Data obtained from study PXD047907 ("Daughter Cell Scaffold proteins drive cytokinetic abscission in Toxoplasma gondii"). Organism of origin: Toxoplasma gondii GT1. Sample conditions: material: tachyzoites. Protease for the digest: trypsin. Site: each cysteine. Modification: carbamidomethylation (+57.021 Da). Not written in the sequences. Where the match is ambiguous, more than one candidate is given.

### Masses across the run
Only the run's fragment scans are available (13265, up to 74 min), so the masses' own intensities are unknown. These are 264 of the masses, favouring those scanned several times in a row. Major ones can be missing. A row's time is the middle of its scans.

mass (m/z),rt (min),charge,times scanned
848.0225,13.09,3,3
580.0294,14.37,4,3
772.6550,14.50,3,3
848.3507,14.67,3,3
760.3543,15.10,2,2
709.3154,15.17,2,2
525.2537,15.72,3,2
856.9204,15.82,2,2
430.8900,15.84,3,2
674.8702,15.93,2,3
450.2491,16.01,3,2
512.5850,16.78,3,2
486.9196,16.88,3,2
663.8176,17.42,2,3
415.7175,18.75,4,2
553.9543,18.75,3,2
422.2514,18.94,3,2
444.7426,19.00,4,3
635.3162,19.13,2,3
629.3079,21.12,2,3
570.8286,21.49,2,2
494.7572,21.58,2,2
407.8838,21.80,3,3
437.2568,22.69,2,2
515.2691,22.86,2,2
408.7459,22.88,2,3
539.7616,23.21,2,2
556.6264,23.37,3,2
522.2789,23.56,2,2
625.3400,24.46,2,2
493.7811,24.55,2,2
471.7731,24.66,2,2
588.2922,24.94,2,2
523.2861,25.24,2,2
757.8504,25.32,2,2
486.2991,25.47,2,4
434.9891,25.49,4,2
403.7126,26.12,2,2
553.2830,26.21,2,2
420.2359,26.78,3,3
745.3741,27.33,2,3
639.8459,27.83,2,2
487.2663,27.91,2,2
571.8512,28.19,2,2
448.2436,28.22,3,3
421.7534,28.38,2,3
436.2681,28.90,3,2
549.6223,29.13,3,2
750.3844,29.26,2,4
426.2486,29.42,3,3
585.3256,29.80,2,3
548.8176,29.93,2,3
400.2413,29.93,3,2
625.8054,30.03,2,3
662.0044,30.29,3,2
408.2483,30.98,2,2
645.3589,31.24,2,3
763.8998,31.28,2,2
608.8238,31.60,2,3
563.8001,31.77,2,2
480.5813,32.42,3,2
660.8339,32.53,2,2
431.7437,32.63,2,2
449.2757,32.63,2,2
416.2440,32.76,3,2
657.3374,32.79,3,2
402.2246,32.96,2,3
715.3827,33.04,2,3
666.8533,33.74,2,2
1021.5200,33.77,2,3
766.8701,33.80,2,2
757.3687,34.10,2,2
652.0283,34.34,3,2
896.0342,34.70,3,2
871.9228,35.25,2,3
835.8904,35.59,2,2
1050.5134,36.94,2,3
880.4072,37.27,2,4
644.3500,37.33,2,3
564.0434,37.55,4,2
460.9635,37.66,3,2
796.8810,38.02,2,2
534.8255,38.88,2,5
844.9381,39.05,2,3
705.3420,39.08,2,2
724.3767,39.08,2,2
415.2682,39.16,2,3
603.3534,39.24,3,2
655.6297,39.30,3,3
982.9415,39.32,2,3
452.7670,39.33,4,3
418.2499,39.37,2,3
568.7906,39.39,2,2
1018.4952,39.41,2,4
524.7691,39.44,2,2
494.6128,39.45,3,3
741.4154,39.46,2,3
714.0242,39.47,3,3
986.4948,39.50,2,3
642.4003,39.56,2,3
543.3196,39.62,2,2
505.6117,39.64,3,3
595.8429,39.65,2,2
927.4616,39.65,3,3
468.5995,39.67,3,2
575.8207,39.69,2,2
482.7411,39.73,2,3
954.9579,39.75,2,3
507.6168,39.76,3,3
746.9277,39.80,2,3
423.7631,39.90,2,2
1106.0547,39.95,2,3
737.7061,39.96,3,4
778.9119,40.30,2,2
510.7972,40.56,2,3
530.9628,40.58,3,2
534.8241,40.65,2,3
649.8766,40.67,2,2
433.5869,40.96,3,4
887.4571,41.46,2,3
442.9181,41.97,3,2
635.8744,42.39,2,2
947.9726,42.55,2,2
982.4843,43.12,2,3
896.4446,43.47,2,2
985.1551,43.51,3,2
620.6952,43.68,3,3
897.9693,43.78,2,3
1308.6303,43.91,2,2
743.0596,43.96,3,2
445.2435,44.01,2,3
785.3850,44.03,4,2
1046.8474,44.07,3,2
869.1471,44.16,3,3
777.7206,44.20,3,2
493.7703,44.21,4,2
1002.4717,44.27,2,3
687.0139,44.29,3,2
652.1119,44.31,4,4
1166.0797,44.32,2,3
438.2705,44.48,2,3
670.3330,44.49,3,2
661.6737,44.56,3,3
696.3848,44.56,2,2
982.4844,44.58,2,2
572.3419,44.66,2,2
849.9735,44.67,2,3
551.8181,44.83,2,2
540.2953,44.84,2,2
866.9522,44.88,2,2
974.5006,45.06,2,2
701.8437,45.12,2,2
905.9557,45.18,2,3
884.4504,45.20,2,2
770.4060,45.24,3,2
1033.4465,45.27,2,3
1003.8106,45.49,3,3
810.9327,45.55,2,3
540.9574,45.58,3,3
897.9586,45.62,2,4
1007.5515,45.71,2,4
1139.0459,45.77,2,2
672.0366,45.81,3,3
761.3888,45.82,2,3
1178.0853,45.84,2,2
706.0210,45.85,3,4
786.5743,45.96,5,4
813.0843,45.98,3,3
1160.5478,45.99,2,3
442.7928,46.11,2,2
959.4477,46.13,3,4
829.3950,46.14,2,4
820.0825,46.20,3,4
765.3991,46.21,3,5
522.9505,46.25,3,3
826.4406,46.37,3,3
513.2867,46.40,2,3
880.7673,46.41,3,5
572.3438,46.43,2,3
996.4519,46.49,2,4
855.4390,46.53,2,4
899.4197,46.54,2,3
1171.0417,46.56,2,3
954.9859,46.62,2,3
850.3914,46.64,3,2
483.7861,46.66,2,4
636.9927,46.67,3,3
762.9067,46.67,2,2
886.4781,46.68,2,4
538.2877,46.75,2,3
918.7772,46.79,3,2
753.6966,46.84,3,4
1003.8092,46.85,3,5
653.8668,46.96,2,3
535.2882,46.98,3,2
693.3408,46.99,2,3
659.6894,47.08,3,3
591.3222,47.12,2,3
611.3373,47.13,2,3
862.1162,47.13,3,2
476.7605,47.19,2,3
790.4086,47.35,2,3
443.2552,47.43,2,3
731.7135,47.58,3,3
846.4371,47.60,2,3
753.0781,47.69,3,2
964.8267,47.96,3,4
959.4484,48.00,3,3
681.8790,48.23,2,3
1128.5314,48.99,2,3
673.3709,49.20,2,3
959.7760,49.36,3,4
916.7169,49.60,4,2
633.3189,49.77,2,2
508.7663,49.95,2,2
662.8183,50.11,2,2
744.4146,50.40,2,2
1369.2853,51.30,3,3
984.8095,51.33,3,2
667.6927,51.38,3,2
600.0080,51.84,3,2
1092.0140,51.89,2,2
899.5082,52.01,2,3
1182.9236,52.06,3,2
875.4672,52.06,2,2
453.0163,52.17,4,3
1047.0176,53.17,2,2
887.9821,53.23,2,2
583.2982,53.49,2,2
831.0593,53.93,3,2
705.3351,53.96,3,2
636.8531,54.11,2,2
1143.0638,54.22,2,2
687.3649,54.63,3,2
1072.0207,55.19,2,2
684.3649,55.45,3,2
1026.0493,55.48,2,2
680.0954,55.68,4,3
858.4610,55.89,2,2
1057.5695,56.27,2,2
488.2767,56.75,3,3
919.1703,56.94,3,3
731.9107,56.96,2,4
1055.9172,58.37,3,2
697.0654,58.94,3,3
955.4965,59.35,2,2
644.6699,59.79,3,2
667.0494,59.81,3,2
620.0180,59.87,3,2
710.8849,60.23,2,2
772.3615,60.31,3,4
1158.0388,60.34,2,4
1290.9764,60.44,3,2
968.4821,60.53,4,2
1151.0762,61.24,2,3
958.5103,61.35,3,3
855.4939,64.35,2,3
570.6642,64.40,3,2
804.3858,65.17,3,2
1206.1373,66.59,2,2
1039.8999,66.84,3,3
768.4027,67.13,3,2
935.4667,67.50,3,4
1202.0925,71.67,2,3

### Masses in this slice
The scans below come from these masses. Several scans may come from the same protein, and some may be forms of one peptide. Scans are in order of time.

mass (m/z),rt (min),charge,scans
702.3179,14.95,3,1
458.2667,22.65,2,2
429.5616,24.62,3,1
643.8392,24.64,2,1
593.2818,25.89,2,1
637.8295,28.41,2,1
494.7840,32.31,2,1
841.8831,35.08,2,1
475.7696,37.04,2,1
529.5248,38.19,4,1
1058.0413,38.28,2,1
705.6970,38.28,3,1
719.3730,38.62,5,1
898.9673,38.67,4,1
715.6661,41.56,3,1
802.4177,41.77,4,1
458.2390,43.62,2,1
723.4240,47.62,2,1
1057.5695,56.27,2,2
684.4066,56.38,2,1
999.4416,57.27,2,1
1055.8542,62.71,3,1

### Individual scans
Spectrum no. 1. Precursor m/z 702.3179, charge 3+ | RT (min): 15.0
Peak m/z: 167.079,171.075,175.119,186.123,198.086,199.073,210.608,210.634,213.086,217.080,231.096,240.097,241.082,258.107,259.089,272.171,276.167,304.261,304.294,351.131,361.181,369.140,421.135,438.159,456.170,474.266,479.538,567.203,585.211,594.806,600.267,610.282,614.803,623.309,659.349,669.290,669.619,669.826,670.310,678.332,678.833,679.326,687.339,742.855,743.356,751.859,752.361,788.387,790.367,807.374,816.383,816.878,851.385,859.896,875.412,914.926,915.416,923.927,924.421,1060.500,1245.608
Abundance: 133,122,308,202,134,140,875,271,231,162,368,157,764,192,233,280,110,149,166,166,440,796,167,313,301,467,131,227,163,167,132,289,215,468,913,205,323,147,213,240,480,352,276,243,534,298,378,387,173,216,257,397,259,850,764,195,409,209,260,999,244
Top candidate: EEQSEEQGKGQSEGQLGER
Reliability: 0.99
Annotated peaks: y1 at 175.119, y3 at 361.181, y4 at 474.266, y6 at 659.349, y7 at 788.387, y8 at 875.412, y10 at 1060.500, y11^2 at 594.806, y12 at 1245.608, y12^2 at 623.309, y13^2 at 687.339, y14^2 at 751.859, y15^2 at 816.383, y16^2 at 859.896, y17^2 at 923.927, b2 at 259.089, y12-NH3^2 at 614.803, y13-H2O^2 at 678.332, y13-NH3^2 at 678.833, y14-H2O^2 at 742.855, y14-NH3^2 at 743.356, y15-H2O^2 at 807.374, y16-NH3^2 at 851.385, y17-H2O^2 at 914.926, y17-NH3^2 at 915.416, b2-H2O at 241.082, b3-H2O at 369.140, b4-H2O at 456.170, b5-H2O at 585.211, a2 at 231.096, int. GK at 186.123, int. SE-H2O at 199.073, int. SE at 217.080, int. EQ-H2O at 240.097, int. EQ at 258.107, y14^2 iso1 at 752.361, y15^2 iso1 at 816.878, y17^2 iso1 at 924.421

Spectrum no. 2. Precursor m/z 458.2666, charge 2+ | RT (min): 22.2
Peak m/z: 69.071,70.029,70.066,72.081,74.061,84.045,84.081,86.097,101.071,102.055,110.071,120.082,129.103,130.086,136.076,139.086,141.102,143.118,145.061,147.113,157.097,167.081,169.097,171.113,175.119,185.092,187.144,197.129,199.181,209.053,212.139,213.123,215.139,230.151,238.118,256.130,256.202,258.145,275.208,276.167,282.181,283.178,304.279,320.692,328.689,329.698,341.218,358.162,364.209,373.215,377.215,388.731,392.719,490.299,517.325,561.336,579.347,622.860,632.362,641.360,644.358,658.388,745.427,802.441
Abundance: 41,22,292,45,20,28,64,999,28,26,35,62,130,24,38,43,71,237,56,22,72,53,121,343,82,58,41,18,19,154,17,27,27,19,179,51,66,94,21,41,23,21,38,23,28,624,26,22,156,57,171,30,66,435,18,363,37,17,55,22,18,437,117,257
Top candidate: IGSPALTTR
Reliability: 0.99
Annotated peaks: y1 at 175.119, y2 at 276.167, y3 at 377.215, y4 at 490.299, y5 at 561.336, y6 at 658.388, y6^2 at 329.698, y7 at 745.427, y7^2 at 373.215, y8 at 802.441, b2 at 171.113, b3 at 258.145, y6-NH3 at 641.360, y6-H2O^2 at 320.692, y7-H2O^2 at 364.209, y8-H2O^2 at 392.719, a2 at 143.118, a3 at 230.151, int. PA-CO at 141.102, int. GS at 145.061, int. SP-CO at 157.097, int. SP-H2O at 167.081, int. PA at 169.097, int. SP at 185.092, int. LT-CO at 187.144, int. LT-H2O at 197.129, int. LT at 215.139, int. SPA-H2O at 238.118, int. SPA at 256.130, int. PAL at 282.181, imm(P) at 70.066, imm(T) at 74.061, imm(L/I) at 86.097

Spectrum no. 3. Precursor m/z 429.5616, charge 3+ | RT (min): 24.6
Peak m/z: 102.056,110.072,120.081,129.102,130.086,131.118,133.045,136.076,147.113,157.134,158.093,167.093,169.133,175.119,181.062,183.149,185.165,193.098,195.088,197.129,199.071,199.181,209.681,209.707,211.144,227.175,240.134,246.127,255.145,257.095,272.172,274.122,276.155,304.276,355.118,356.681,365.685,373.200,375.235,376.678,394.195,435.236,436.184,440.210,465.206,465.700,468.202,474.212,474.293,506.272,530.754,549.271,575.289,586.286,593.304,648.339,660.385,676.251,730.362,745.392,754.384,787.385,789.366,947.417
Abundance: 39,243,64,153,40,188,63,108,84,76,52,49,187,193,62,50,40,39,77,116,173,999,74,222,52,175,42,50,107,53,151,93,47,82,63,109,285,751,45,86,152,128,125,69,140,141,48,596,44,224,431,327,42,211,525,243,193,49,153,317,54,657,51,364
Top candidate: LIICGHSAYPR
Reliability: 0.99
Annotated peaks: y1 at 175.119, y2 at 272.172, y3 at 435.236, y4 at 506.272, y5 at 593.304, y6 at 730.362, y6^2 at 365.685, y7 at 787.385, y7^2 at 394.195, y8 at 947.417, y8^2 at 474.212, y9^2 at 530.754, b2 at 227.175, y1-NH3 at 158.093, y2-NH3 at 255.145, y5-H2O at 575.289, y6-H2O^2 at 356.681, y8-H2O^2 at 465.206, y8-NH3^2 at 465.700, a2 at 199.181, int. GH-CO at 167.093, int. GH at 195.088, int. IC-CO at 246.127, int. IC at 274.122, int. CGH at 355.118, int. ICGH at 468.202, imm(H) at 110.072, imm(C(cam)) at 133.045, imm(Y) at 136.076

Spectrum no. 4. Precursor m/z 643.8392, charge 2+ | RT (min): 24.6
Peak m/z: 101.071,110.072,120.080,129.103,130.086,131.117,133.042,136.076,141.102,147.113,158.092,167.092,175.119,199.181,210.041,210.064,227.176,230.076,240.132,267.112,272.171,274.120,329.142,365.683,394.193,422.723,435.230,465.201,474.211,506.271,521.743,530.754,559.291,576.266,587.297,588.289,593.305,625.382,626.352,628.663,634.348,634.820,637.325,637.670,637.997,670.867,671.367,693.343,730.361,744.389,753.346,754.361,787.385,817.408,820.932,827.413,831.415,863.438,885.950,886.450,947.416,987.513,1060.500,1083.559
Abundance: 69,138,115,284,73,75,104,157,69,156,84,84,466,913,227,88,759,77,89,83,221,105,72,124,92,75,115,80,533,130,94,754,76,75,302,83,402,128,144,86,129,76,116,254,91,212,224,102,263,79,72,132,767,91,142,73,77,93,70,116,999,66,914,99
The same neutral mass as scan 3, in a different charge state and at about the same time. Shared peaks include scan 3's y5, y6, y6^2, y7, y7^2, y8, y8^2 and y9^2.
Top candidate: LIICGHSAYPR
Reliability: 0.99
Annotated peaks: y1 at 175.119, y2 at 272.171, y3 at 435.230, y4 at 506.271, y5 at 593.305, y6 at 730.361, y6^2 at 365.683, y7 at 787.385, y7^2 at 394.193, y8 at 947.416, y8^2 at 474.211, y9 at 1060.500, y9^2 at 530.754, y10^2 at 587.297, b2 at 227.176, y1-NH3 at 158.092, y9-H2O^2 at 521.743, a2 at 199.181, int. IC at 274.120, imm(H) at 110.072, imm(C(cam)) at 133.042, imm(Y) at 136.076

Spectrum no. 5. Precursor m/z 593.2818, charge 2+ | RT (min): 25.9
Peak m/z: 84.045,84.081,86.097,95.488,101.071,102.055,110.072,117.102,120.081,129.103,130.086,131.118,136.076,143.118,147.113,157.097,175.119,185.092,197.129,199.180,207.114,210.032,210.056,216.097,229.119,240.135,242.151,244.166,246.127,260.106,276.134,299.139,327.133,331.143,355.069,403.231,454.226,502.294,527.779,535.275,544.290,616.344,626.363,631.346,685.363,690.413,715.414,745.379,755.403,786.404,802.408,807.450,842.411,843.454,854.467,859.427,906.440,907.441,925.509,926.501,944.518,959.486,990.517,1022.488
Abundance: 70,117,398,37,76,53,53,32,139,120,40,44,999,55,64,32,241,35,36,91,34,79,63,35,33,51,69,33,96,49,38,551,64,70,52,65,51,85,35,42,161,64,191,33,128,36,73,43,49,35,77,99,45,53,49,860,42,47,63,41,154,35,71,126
Top candidate: YYGGNEVIDR
Reliability: 0.99
Annotated peaks: y1 at 175.119, y3 at 403.231, y4 at 502.294, y5 at 631.346, y6 at 745.379, y7 at 802.408, y8 at 859.427, y9 at 1022.488, b2 at 327.133, y8-NH3 at 842.411, a2 at 299.139, int. EV at 229.119, imm(E-H2O) at 84.045, imm(L/I) at 86.097, imm(E) at 102.055, imm(Y) at 136.076

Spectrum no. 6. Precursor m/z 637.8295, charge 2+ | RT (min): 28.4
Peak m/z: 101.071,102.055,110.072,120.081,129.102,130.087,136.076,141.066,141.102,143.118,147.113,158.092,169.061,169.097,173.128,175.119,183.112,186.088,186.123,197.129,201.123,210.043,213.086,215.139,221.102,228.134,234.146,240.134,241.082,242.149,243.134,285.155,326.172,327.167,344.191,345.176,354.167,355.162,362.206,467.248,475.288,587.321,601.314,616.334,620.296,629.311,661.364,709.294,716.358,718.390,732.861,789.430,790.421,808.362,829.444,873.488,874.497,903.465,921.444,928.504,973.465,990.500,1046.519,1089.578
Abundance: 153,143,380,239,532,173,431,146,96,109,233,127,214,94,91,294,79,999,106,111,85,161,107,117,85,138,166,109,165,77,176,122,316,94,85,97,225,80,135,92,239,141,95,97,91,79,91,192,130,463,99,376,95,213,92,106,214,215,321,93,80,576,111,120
Top candidate: ANVSNAGWLQSK
Reliability: 0.99
Annotated peaks: y1 at 147.113, y2 at 234.146, y3 at 362.206, y4 at 475.288, y5 at 661.364, y6 at 718.390, y7 at 789.430, y8 at 903.465, y9 at 990.500, y10 at 1089.578, b2 at 186.088, b3 at 285.155, y1-H2O at 129.102, y1-NH3 at 130.087, y3-H2O at 344.191, y3-NH3 at 345.176, y9-NH3 at 973.465, b2-NH3 at 169.061, b4-NH3 at 355.162, a2 at 158.092, p-NH3^2 at 629.311, imm(Q) at 101.071

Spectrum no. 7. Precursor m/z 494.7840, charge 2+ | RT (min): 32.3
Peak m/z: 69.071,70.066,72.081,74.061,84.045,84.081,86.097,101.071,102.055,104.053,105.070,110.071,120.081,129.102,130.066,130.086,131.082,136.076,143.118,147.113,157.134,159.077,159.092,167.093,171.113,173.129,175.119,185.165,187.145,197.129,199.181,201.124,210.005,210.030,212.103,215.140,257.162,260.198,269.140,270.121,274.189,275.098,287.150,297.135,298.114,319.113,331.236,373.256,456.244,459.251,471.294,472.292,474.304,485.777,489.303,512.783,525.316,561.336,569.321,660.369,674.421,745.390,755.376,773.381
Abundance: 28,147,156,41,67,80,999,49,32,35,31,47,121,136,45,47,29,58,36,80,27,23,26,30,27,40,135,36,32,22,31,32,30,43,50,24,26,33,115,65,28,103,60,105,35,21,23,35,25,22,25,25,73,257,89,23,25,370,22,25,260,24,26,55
Top candidate: QWISTVVR
Reliability: 0.99
Annotated peaks: y1 at 175.119, y2 at 274.189, y3 at 373.256, y4 at 474.304, y5 at 561.336, y6 at 674.421, y2-NH3 at 257.162, b2-H2O at 297.135, a1 at 101.071, a2 at 287.150, p-H2O^2 at 485.777, int. IS-CO at 173.129, int. IS at 201.124, imm(V) at 72.081, imm(T) at 74.061, imm(Q-NH3) at 84.045, imm(L/I) at 86.097, imm(W) at 159.092

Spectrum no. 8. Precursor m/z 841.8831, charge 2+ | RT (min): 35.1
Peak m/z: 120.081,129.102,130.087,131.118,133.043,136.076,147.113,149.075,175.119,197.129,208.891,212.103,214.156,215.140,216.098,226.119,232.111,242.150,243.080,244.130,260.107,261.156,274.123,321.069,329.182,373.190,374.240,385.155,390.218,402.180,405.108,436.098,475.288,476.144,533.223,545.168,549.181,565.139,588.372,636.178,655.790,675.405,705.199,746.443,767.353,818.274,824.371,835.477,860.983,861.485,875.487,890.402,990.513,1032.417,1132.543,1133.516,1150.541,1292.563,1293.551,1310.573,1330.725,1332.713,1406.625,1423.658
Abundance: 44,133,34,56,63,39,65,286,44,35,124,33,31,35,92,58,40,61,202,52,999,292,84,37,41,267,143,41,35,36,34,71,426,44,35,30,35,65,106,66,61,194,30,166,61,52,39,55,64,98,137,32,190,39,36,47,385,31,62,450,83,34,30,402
Top candidate: MQLCCDEASITLNK
Reliability: 0.99
Annotated peaks: y1 at 147.113, y2 at 261.156, y3 at 374.240, y4 at 475.288, y5 at 588.372, y6 at 675.405, y7 at 746.443, y8 at 875.487, y9 at 990.513, y10 at 1150.541, y11 at 1310.573, y11^2 at 655.790, y12 at 1423.658, b2 at 260.107, b3 at 373.190, b4 at 533.223, y1-H2O at 129.102, y1-NH3 at 130.087, y2-NH3 at 244.130, y10-NH3 at 1133.516, y11-H2O at 1292.563, y11-NH3 at 1293.551, y12-NH3 at 1406.625, y13-H2O^2 at 767.353, b2-NH3 at 243.080, a2 at 232.111, int. IT-H2O at 197.129, int. QL-CO at 214.156, int. IT at 215.140, int. QL at 242.150, int. LC at 274.123, int. CC at 321.069, int. TLN at 329.182, int. QLC at 402.180, int. CDE at 405.108, int. CCD at 436.098, int. CDEA at 476.144, int. LCCD at 549.181, int. CCDE at 565.139, imm(C(cam)) at 133.043

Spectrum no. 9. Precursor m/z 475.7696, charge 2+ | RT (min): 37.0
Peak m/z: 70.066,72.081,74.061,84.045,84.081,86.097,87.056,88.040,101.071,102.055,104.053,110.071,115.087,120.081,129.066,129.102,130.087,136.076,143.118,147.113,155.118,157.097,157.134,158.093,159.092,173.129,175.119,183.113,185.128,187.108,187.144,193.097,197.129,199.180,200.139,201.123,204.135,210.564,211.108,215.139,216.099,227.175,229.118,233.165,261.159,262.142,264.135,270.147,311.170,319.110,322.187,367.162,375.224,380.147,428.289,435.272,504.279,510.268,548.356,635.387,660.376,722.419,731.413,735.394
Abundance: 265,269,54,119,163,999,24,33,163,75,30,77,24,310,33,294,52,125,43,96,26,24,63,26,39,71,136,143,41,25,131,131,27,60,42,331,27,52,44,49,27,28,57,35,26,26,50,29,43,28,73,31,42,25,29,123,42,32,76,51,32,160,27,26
Top candidate: EVSSLLFR
Reliability: 0.99
Annotated peaks: y1 at 175.119, y2 at 322.187, y3 at 435.272, y4 at 548.356, y5 at 635.387, y6 at 722.419, b2 at 229.118, y1-NH3 at 158.093, b2-H2O at 211.108, a1 at 102.055, a2 at 201.123, int. VS at 187.108, int. LL-CO at 199.180, int. LL at 227.175, int. LF-CO at 233.165, int. LF at 261.159, imm(V) at 72.081, imm(E-H2O) at 84.045, imm(L/I) at 86.097, imm(F) at 120.081

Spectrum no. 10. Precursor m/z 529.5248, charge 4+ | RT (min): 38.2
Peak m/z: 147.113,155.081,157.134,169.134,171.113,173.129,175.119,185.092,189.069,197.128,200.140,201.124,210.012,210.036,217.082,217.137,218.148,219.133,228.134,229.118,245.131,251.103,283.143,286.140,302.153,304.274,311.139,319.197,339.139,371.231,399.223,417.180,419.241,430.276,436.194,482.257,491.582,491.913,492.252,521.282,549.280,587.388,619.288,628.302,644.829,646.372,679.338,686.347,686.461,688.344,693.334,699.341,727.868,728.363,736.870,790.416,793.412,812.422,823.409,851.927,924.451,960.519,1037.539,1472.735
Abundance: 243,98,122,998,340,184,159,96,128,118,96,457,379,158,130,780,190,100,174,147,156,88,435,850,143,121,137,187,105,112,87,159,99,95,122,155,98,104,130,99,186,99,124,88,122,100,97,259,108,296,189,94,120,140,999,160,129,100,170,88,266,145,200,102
Top candidate: IMGLDLPSGGHLTHGFYTAK
Reliability: 0.99
Annotated peaks: y1 at 147.113, y2 at 218.148, y3 at 319.197, y4 at 482.257, y6 at 686.347, y7 at 823.409, y8 at 924.451, y9 at 1037.539, y12^2 at 644.829, y13^2 at 688.344, y14 at 1472.735, y14^2 at 736.870, y14^3 at 491.582, y15^2 at 793.412, b2 at 245.131, b3 at 302.153, y2-H2O at 200.140, y2-NH3 at 201.124, y13-H2O^2 at 679.338, y14-H2O^2 at 727.868, y14-NH3^2 at 728.363, a2 at 217.137, int. GL at 171.113, int. PS at 185.092, int. MG at 189.069, int. LD at 229.118, int. FY-CO at 283.143, int. GLD at 286.140, int. FY at 311.139, int. SGGH at 339.139, int. GLDL at 399.223, int. MGLD at 417.180, int. PSGGH at 436.194, int. PSGGHL at 549.280, y14^3 iso1 at 491.913, y14^3 iso2 at 492.252

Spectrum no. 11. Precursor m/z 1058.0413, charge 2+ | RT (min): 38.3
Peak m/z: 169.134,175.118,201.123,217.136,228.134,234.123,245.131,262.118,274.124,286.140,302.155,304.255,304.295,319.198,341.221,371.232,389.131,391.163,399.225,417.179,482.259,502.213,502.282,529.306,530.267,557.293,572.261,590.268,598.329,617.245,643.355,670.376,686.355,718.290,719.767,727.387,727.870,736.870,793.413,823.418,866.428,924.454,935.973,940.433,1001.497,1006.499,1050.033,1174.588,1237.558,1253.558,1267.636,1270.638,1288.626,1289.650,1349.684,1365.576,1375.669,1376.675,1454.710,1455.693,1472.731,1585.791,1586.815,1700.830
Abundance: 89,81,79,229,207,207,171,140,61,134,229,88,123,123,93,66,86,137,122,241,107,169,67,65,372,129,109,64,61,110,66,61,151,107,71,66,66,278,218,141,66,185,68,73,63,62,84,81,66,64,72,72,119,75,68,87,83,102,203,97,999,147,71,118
Same neutral mass as scan 10, in a different charge state and at about the same time. Shared peaks include scan 10's y3, y4, y6, y7, y8, y14, y14^2 and y15^2.
Top candidate: IMGLDLPSGGHLTHGFYTAK
Reliability: 0.99
Annotated peaks: y3 at 319.198, y4 at 482.259, y6 at 686.355, y7 at 823.418, y8 at 924.454, y10 at 1174.588, y12 at 1288.626, y13 at 1375.669, y14 at 1472.731, y14^2 at 736.870, y15 at 1585.791, y15^2 at 793.413, y16 at 1700.830, y18^2 at 935.973, y19^2 at 1001.497, b2 at 245.131, b3 at 302.155, b5 at 530.267, b6 at 643.355, y2-NH3 at 201.123, y12-H2O at 1270.638, y14-H2O at 1454.710, y14-NH3 at 1455.693, y14-H2O^2 at 727.870, b9-H2O at 866.428, a2 at 217.136, int. GLD at 286.140, int. GLDL at 399.225, int. MGLD at 417.179, y13 iso1 at 1376.675

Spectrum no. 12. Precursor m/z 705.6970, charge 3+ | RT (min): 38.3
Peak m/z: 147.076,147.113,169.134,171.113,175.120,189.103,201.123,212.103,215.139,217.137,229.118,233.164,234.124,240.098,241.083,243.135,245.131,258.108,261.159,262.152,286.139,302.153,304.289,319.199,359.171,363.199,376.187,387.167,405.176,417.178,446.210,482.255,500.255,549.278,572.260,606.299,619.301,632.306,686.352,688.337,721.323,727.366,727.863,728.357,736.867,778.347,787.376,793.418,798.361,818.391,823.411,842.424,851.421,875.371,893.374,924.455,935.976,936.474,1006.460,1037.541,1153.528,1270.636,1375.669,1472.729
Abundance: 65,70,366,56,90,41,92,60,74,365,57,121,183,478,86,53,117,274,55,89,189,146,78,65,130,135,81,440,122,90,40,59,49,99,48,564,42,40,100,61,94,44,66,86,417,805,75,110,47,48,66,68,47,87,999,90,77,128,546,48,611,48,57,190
The same neutral mass as scan 10, in a different charge state and at about the same time. Recurring here: that scan's y6, y7, y8, y9, y13^2, y14, y14^2 and y15^2.
Top candidate: IMGLDLPSGGHLTHGFYTAK
Reliability: 0.99
Annotated peaks: y1 at 147.113, y3 at 319.199, y4 at 482.255, y6 at 686.352, y7 at 823.411, y8 at 924.455, y9 at 1037.541, y13 at 1375.669, y13^2 at 688.337, y14 at 1472.729, y14^2 at 736.867, y15^2 at 793.418, y18^2 at 935.976, b2 at 245.131, b3 at 302.153, y2-NH3 at 201.123, y12-H2O at 1270.636, y14-H2O^2 at 727.863, y14-NH3^2 at 728.357, a2 at 217.137, int. GLD at 286.139, int. MGLD at 417.178, int. PSGGHL at 549.278, y18^2 iso1 at 936.474

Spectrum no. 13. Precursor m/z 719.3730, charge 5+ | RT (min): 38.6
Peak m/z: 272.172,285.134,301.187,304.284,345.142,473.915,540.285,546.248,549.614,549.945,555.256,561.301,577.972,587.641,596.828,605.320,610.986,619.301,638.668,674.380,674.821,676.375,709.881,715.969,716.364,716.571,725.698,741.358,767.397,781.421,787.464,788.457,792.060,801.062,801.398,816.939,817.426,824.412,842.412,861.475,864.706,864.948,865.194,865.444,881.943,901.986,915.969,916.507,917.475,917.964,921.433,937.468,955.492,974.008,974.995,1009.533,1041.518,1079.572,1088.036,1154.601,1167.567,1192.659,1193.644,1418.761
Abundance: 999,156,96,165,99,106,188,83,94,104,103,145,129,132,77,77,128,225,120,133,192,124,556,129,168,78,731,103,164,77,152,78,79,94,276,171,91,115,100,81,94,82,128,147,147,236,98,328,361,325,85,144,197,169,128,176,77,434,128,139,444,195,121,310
Top candidate: HGEEGSRPTGTKPLQALATQDPELYELLREEK
Reliability: 0.90
Annotated peaks: y4 at 561.301, y5 at 674.380, y6 at 787.464, y7 at 916.507, y8 at 1079.572, y8^2 at 540.285, y9 at 1192.659, y9^2 at 596.828, y11 at 1418.761, y11^2 at 709.881, y12^2 at 767.397, y14^2 at 881.943, y15^2 at 917.475, y16^2 at 974.008, y17^2 at 1009.533, b11^2 at 555.256, b12^2 at 619.301, b16^3 at 549.614, b18^2 at 915.969, b18^3 at 610.986, b21^2 at 1088.036, b21^3 at 725.698, b23^3 at 801.062, b11-H2O^2 at 546.248, p-NH3^5 at 715.969, int. TQD at 345.142, b16^3 iso1 at 549.945

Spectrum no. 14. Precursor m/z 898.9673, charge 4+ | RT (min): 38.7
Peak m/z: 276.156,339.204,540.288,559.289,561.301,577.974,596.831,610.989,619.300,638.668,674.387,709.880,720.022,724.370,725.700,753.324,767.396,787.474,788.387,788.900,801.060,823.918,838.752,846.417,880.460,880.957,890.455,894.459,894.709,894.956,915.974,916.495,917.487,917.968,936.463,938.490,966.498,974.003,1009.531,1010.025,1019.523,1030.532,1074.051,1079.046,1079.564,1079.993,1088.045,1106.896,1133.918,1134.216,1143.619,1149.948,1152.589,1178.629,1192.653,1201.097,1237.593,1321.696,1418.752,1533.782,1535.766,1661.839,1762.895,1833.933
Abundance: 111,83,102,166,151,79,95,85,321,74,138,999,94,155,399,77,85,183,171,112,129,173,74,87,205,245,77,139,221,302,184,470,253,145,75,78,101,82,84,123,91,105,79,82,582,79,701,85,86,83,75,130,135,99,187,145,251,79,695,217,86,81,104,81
The same neutral mass as scan 13, at another charge and at about the same time. Recurring here: that scan's y8^2, y9, y9^2, y11, y11^2, y12^2, y16^2 and y17^2.
Top candidate: HGEEGSRPTGTKPLQALATQDPELYELLREEK
Reliability: 0.99
Annotated peaks: y2 at 276.156, y4 at 561.301, y5 at 674.387, y6 at 787.474, y7 at 916.495, y8 at 1079.564, y8^2 at 540.288, y9 at 1192.653, y9^2 at 596.831, y10 at 1321.696, y11 at 1418.752, y11^2 at 709.880, y12 at 1533.782, y12^2 at 767.396, y13 at 1661.839, y14 at 1762.895, y15 at 1833.933, y16^2 at 974.003, y17^2 at 1009.531, y20^2 at 1178.629, y31^3 at 1152.589, b7 at 753.324, b12 at 1237.593, b12^2 at 619.300, b14^2 at 724.370, b15^2 at 788.387, b16^2 at 823.918, b17^2 at 880.460, b18^2 at 915.974, b18^3 at 610.989, b19^2 at 966.498, b20^2 at 1030.532, b21^2 at 1088.045, b21^3 at 725.700, b23^2 at 1201.097, b23^3 at 801.060, b24^3 at 838.752, b21-H2O^2 at 1079.046, p-H2O^4 at 894.459, p-NH3^4 at 894.709, int. PLQ at 339.204, b17^2 iso1 at 880.957, p-NH3^4 iso1 at 894.956, y17^2 iso1 at 1010.025

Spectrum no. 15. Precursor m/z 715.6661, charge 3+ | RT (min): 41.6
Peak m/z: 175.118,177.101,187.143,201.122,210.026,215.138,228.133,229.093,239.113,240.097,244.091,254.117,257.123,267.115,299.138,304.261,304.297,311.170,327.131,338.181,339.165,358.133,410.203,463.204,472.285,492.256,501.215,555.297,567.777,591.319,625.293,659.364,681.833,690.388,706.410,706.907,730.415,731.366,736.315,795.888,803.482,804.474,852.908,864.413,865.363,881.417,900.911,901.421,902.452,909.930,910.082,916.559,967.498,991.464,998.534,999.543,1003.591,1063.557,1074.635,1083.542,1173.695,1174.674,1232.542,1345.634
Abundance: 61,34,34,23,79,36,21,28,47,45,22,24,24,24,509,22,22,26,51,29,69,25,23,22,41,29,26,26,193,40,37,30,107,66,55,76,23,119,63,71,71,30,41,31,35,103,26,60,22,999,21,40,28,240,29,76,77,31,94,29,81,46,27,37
Top candidate: YYGGNEVIDRIECLCQR
Reliability: 0.99
Annotated peaks: y1 at 175.118, y3 at 463.204, y5 at 736.315, y6 at 865.363, y8^2 at 567.777, y9^2 at 625.293, y10^2 at 681.833, y11^2 at 731.366, y12^2 at 795.888, y13^2 at 852.908, y14^2 at 881.417, y15^2 at 909.930, y16^2 at 991.464, b2 at 327.131, y9-NH3 at 1232.542, y10-NH3 at 1345.634, y15-NH3^2 at 901.421, a2 at 299.138, int. GGN at 229.093, int. NE at 244.091, int. GGNE at 358.133

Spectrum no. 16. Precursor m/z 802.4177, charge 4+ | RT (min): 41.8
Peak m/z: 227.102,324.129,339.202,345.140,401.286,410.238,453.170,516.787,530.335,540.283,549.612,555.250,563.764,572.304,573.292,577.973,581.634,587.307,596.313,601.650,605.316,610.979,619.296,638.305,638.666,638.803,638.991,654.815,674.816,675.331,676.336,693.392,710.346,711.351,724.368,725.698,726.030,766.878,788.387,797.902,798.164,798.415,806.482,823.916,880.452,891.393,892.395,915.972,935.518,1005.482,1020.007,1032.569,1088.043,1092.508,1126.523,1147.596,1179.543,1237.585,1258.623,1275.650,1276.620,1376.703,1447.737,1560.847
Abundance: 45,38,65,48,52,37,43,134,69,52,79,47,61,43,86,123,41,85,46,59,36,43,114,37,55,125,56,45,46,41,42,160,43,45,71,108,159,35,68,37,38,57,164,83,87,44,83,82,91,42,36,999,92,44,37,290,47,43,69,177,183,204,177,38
Against scan 13, this peptide measures about 386.19 Da lighter. The peaks in common include that scan's b11^2, b12^2, b16^3, b18^2, b18^3, b21^2 and b21^3. Shifted by that mass, divided by the ion's charge: scan 13's y6 to 401.286 (y3 here), y8 to 693.392 (y5 here), y9 to 806.482 (y6 here), y11 to 1032.569 (y8 here), y11^2 to 516.787 (y8^2 here).
Top candidate: HGEEGSRPTGTKPLQALATQDPELYELLR
Reliability: 0.99
Annotated peaks: y3 at 401.286, y4 at 530.335, y5 at 693.392, y6 at 806.482, y7 at 935.518, y8 at 1032.569, y8^2 at 516.787, y9 at 1147.596, y10 at 1275.650, y11 at 1376.703, b3 at 324.129, b4 at 453.170, b11^2 at 555.250, b12 at 1237.585, b12^2 at 619.296, b14 at 1447.737, b14^2 at 724.368, b15^2 at 788.387, b16^2 at 823.916, b16^3 at 549.612, b17^2 at 880.452, b17^3 at 587.307, b18^2 at 915.972, b18^3 at 610.979, b21^2 at 1088.043, b21^3 at 725.698, y10-NH3 at 1258.623, p-H2O^4 at 797.902, p-NH3^4 at 798.164, int. PE at 227.102, int. PLQ at 339.202, int. TQD at 345.140, int. PLQA at 410.238, b21^3 iso1 at 726.030, p-NH3^4 iso1 at 798.415

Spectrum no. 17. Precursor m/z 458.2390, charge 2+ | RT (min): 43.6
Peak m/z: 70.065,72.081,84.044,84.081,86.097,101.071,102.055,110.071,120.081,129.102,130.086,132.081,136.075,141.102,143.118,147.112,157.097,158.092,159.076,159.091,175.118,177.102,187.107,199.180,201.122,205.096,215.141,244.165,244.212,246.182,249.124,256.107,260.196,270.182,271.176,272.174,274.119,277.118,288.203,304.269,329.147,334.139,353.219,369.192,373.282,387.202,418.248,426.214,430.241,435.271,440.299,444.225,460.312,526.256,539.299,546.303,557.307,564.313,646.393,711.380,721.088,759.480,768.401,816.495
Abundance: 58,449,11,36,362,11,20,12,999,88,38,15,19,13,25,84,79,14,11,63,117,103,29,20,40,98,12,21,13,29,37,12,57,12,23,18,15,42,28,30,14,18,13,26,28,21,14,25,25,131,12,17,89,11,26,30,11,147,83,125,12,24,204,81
Top candidate: FGFEFLR
Reliability: 0.99
Annotated peaks: y1 at 175.118, y2 at 288.203, y3 at 435.271, y4 at 564.313, y5 at 711.380, y6 at 768.401, b2 at 205.096, y1-NH3 at 158.092, y2-NH3 at 271.176, y3-NH3 at 418.248, y4-H2O at 546.303, a2 at 177.102, int. FE-CO at 249.124, int. FE at 277.118, int. GFE at 334.139, imm(E-H2O) at 84.044, imm(L/I) at 86.097, imm(E) at 102.055, imm(F) at 120.081
Likely interfering peptide: VGLWSILK/2 at m/z 458.29, with y1 at 147.112, b2 at 157.097, y2 at 260.196, b3 at 270.182, y3 at 373.282, y4 at 460.312, y5 at 646.393, y7 at 816.495

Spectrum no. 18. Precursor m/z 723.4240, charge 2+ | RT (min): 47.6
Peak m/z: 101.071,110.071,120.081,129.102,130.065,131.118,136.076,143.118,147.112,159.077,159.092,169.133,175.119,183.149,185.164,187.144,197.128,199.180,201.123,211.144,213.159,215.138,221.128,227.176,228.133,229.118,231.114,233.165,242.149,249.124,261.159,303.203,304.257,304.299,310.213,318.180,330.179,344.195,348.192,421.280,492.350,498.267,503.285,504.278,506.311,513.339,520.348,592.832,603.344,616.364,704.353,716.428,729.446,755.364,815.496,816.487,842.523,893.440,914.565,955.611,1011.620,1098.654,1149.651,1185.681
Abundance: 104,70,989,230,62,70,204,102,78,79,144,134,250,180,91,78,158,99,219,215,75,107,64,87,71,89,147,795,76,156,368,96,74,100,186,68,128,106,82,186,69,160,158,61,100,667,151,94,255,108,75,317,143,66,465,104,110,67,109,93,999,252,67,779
Top candidate: FLSSPVVISELVR
Reliability: 0.99
Annotated peaks: y1 at 175.119, y5 at 603.344, y6 at 716.428, y7 at 815.496, y8 at 914.565, y9 at 1011.620, y9^2 at 506.311, y10 at 1098.654, y11 at 1185.681, b2 at 261.159, b3 at 348.192, b3-H2O at 330.179, a2 at 233.165, int. PV-CO at 169.133, int. VI-CO at 185.164, int. PV at 197.128, int. LS at 201.123, int. VI at 213.159, imm(F) at 120.081

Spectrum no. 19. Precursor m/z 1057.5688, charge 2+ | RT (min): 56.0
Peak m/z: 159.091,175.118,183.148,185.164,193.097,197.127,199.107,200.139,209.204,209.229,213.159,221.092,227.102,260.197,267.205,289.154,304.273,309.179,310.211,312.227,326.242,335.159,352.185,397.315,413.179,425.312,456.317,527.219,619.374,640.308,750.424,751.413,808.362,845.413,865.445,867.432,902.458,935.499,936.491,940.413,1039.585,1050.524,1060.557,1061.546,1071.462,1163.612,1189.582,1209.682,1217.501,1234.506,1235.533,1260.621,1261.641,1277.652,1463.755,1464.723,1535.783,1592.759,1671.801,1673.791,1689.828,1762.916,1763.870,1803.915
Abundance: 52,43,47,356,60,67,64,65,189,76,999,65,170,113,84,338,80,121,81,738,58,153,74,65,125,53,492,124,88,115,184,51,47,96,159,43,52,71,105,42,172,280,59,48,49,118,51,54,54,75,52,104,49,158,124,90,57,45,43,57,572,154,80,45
Top candidate: unidentified

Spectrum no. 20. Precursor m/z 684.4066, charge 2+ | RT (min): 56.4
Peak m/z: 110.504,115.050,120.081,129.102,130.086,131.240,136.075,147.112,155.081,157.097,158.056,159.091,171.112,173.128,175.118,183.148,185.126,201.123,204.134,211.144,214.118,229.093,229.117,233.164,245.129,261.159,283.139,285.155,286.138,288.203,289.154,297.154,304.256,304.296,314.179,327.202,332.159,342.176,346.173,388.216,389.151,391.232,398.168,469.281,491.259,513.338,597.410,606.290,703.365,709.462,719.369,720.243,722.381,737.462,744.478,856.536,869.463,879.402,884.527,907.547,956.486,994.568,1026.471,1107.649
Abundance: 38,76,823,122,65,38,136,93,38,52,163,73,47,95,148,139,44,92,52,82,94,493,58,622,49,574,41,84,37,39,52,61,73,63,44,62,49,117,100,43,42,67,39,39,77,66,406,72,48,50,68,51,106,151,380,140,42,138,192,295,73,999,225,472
Top candidate: LFISYFPVLLR
Reliability: 0.99
Annotated peaks: y1 at 175.118, y2 at 288.203, y5 at 597.410, y6 at 744.478, y7 at 907.547, y8 at 994.568, y9 at 1107.649, b2 at 261.159, a2 at 233.164, int. IS-CO at 173.128, int. IS at 201.123, int. FP at 245.129, int. SYF at 398.168, imm(F) at 120.081, imm(Y) at 136.075

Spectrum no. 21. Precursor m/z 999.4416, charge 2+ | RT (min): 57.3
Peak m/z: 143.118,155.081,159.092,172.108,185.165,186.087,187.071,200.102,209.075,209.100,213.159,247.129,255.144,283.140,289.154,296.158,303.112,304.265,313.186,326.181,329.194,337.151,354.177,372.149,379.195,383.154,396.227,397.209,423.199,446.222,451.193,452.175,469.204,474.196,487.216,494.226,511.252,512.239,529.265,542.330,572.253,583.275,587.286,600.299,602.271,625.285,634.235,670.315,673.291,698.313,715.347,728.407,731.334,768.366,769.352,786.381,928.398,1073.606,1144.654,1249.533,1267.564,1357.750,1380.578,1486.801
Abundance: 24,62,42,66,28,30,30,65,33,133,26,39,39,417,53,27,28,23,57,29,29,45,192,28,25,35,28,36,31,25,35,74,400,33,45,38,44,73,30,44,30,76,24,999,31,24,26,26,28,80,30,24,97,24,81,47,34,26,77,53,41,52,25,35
Top candidate: QAITDWACSFSMPGQADI
Reliability: 0.99
Annotated peaks: y2 at 247.129, y4 at 446.222, y6 at 600.299, y7 at 731.334, b2 at 200.102, b3 at 313.186, b5 at 529.265, b6 at 715.347, b7 at 786.381, b11 at 1267.564, y6-NH3 at 583.275, b3-NH3 at 296.158, b4-H2O at 396.227, b4-NH3 at 397.209, b5-H2O at 511.252, b5-NH3 at 512.239, b6-NH3 at 698.313, b7-H2O at 768.366, b7-NH3 at 769.352, b8-H2O at 928.398, b11-H2O at 1249.533, b12-H2O at 1380.578, a2 at 172.108, int. PG at 155.081, int. GQ at 186.087, int. AD at 187.071, int. PGQ at 283.140, int. PGQA at 354.177, int. GQAD at 372.149, int. PGQAD at 469.204, int. TDWA at 474.196, imm(W) at 159.092

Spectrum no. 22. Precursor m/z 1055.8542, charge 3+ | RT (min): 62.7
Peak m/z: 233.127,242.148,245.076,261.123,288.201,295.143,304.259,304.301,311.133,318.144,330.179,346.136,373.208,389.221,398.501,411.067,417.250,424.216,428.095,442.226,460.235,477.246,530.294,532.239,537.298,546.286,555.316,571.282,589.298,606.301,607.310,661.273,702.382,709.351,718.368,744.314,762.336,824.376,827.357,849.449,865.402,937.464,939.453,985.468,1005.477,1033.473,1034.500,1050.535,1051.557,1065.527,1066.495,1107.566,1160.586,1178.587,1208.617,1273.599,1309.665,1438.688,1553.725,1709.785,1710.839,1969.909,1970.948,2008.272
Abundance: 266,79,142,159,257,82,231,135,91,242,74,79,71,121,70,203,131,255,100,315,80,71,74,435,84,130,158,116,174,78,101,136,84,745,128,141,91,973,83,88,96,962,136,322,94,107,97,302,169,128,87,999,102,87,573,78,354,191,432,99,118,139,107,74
Top candidate: ISATSIFFESLPYGVDETTGLIDYEELR
Reliability: 0.99
Annotated peaks: y2 at 288.201, y3 at 417.250, y4 at 546.286, y5 at 709.351, y6 at 824.376, y7 at 937.464, y8 at 1050.535, y9 at 1107.566, y10 at 1208.617, y11 at 1309.665, y12 at 1438.688, y13 at 1553.725, y17 at 1969.909, y17^2 at 985.468, b4 at 373.208, b5 at 460.235, b5-H2O at 442.226, b6-H2O at 555.316, b7-H2O at 702.382, b8-H2O at 849.449, b10-H2O at 1065.527, b11-H2O at 1178.587, int. PY-CO at 233.127, int. DE at 245.076, int. PY at 261.123, int. FF at 295.143, int. PYG at 318.144, int. PYGVD at 532.239

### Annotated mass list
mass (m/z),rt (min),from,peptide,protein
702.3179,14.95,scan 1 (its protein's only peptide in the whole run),EEQSEEQGKGQSEGQLGER,BSD domain-containing protein (S7UU01) (rests on one peptide)
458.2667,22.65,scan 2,IGSPALTTR,Serine hydroxymethyltransferase (S7UVS8)
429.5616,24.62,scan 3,LIICGHSAYPR,Serine hydroxymethyltransferase (S7UVS8)
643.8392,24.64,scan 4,LIICGHSAYPR,Serine hydroxymethyltransferase (S7UVS8)
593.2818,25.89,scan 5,YYGGNEVIDR,Serine hydroxymethyltransferase (S7UVS8)
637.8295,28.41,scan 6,ANVSNAGWLQSK,Transmembrane protein (A0A125YNH9)
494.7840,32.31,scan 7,QWISTVVR,Transmembrane protein (A0A125YNH9)
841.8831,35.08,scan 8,MQLCCDEASITLNK,Serine hydroxymethyltransferase (S7UVS8)
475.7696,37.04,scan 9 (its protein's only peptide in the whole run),EVSSLLFR,Uncharacterized protein (S7UTL0) (rests on one peptide)
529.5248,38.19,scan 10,IMGLDLPSGGHLTHGFYTAK,Serine hydroxymethyltransferase (S7UVS8)
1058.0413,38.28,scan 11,IMGLDLPSGGHLTHGFYTAK,Serine hydroxymethyltransferase (S7UVS8)
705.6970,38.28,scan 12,IMGLDLPSGGHLTHGFYTAK,Serine hydroxymethyltransferase (S7UVS8)
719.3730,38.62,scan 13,HGEEGSRPTGTKPLQALATQDPELYELLREEK,Serine hydroxymethyltransferase (S7UVS8)
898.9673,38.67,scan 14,HGEEGSRPTGTKPLQALATQDPELYELLREEK,Serine hydroxymethyltransferase (S7UVS8)
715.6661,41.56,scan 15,YYGGNEVIDRIECLCQR,Serine hydroxymethyltransferase (S7UVS8)
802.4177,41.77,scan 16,HGEEGSRPTGTKPLQALATQDPELYELLR,Serine hydroxymethyltransferase (S7UVS8)
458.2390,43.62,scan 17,FGFEFLR,Transmembrane protein (A0A125YNH9)
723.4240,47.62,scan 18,FLSSPVVISELVR,SIT4 phosphatase-associated protein (S7VYS2)
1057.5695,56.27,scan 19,no label,-
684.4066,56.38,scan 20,LFISYFPVLLR,SIT4 phosphatase-associated protein (S7VYS2)
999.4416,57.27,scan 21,QAITDWACSFSMPGQADI,Serine hydroxymethyltransferase (S7UVS8)
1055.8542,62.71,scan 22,ISATSIFFESLPYGVDETTGLIDYEELR,Serine hydroxymethyltransferase (S7UVS8)

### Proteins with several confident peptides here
- Scans 2, 3, 4, 5, 8, 10, 11, 12, 13, 14, 15, 16, 21 and 22: 10 peptides of Serine hydroxymethyltransferase (TGGT1_234190, S7UVS8). These scans cover residues 138-169, 210-226, 266-285, 288-315, 325-335, 490-503, 520-528 and 578-595 of its 595 residues.
- Scans 6, 7 and 17: 3 peptides of Transmembrane protein (TGGT1_212300, A0A125YNH9). These scans cover residues 227-234, 413-419 and 585-596 of its 683 residues.
- Scans 18 and 20: 2 peptides of SIT4 phosphatase-associated protein (TGGT1_319930, S7VYS2). These scans cover residues 150-162 and 383-393 of its 1134 residues.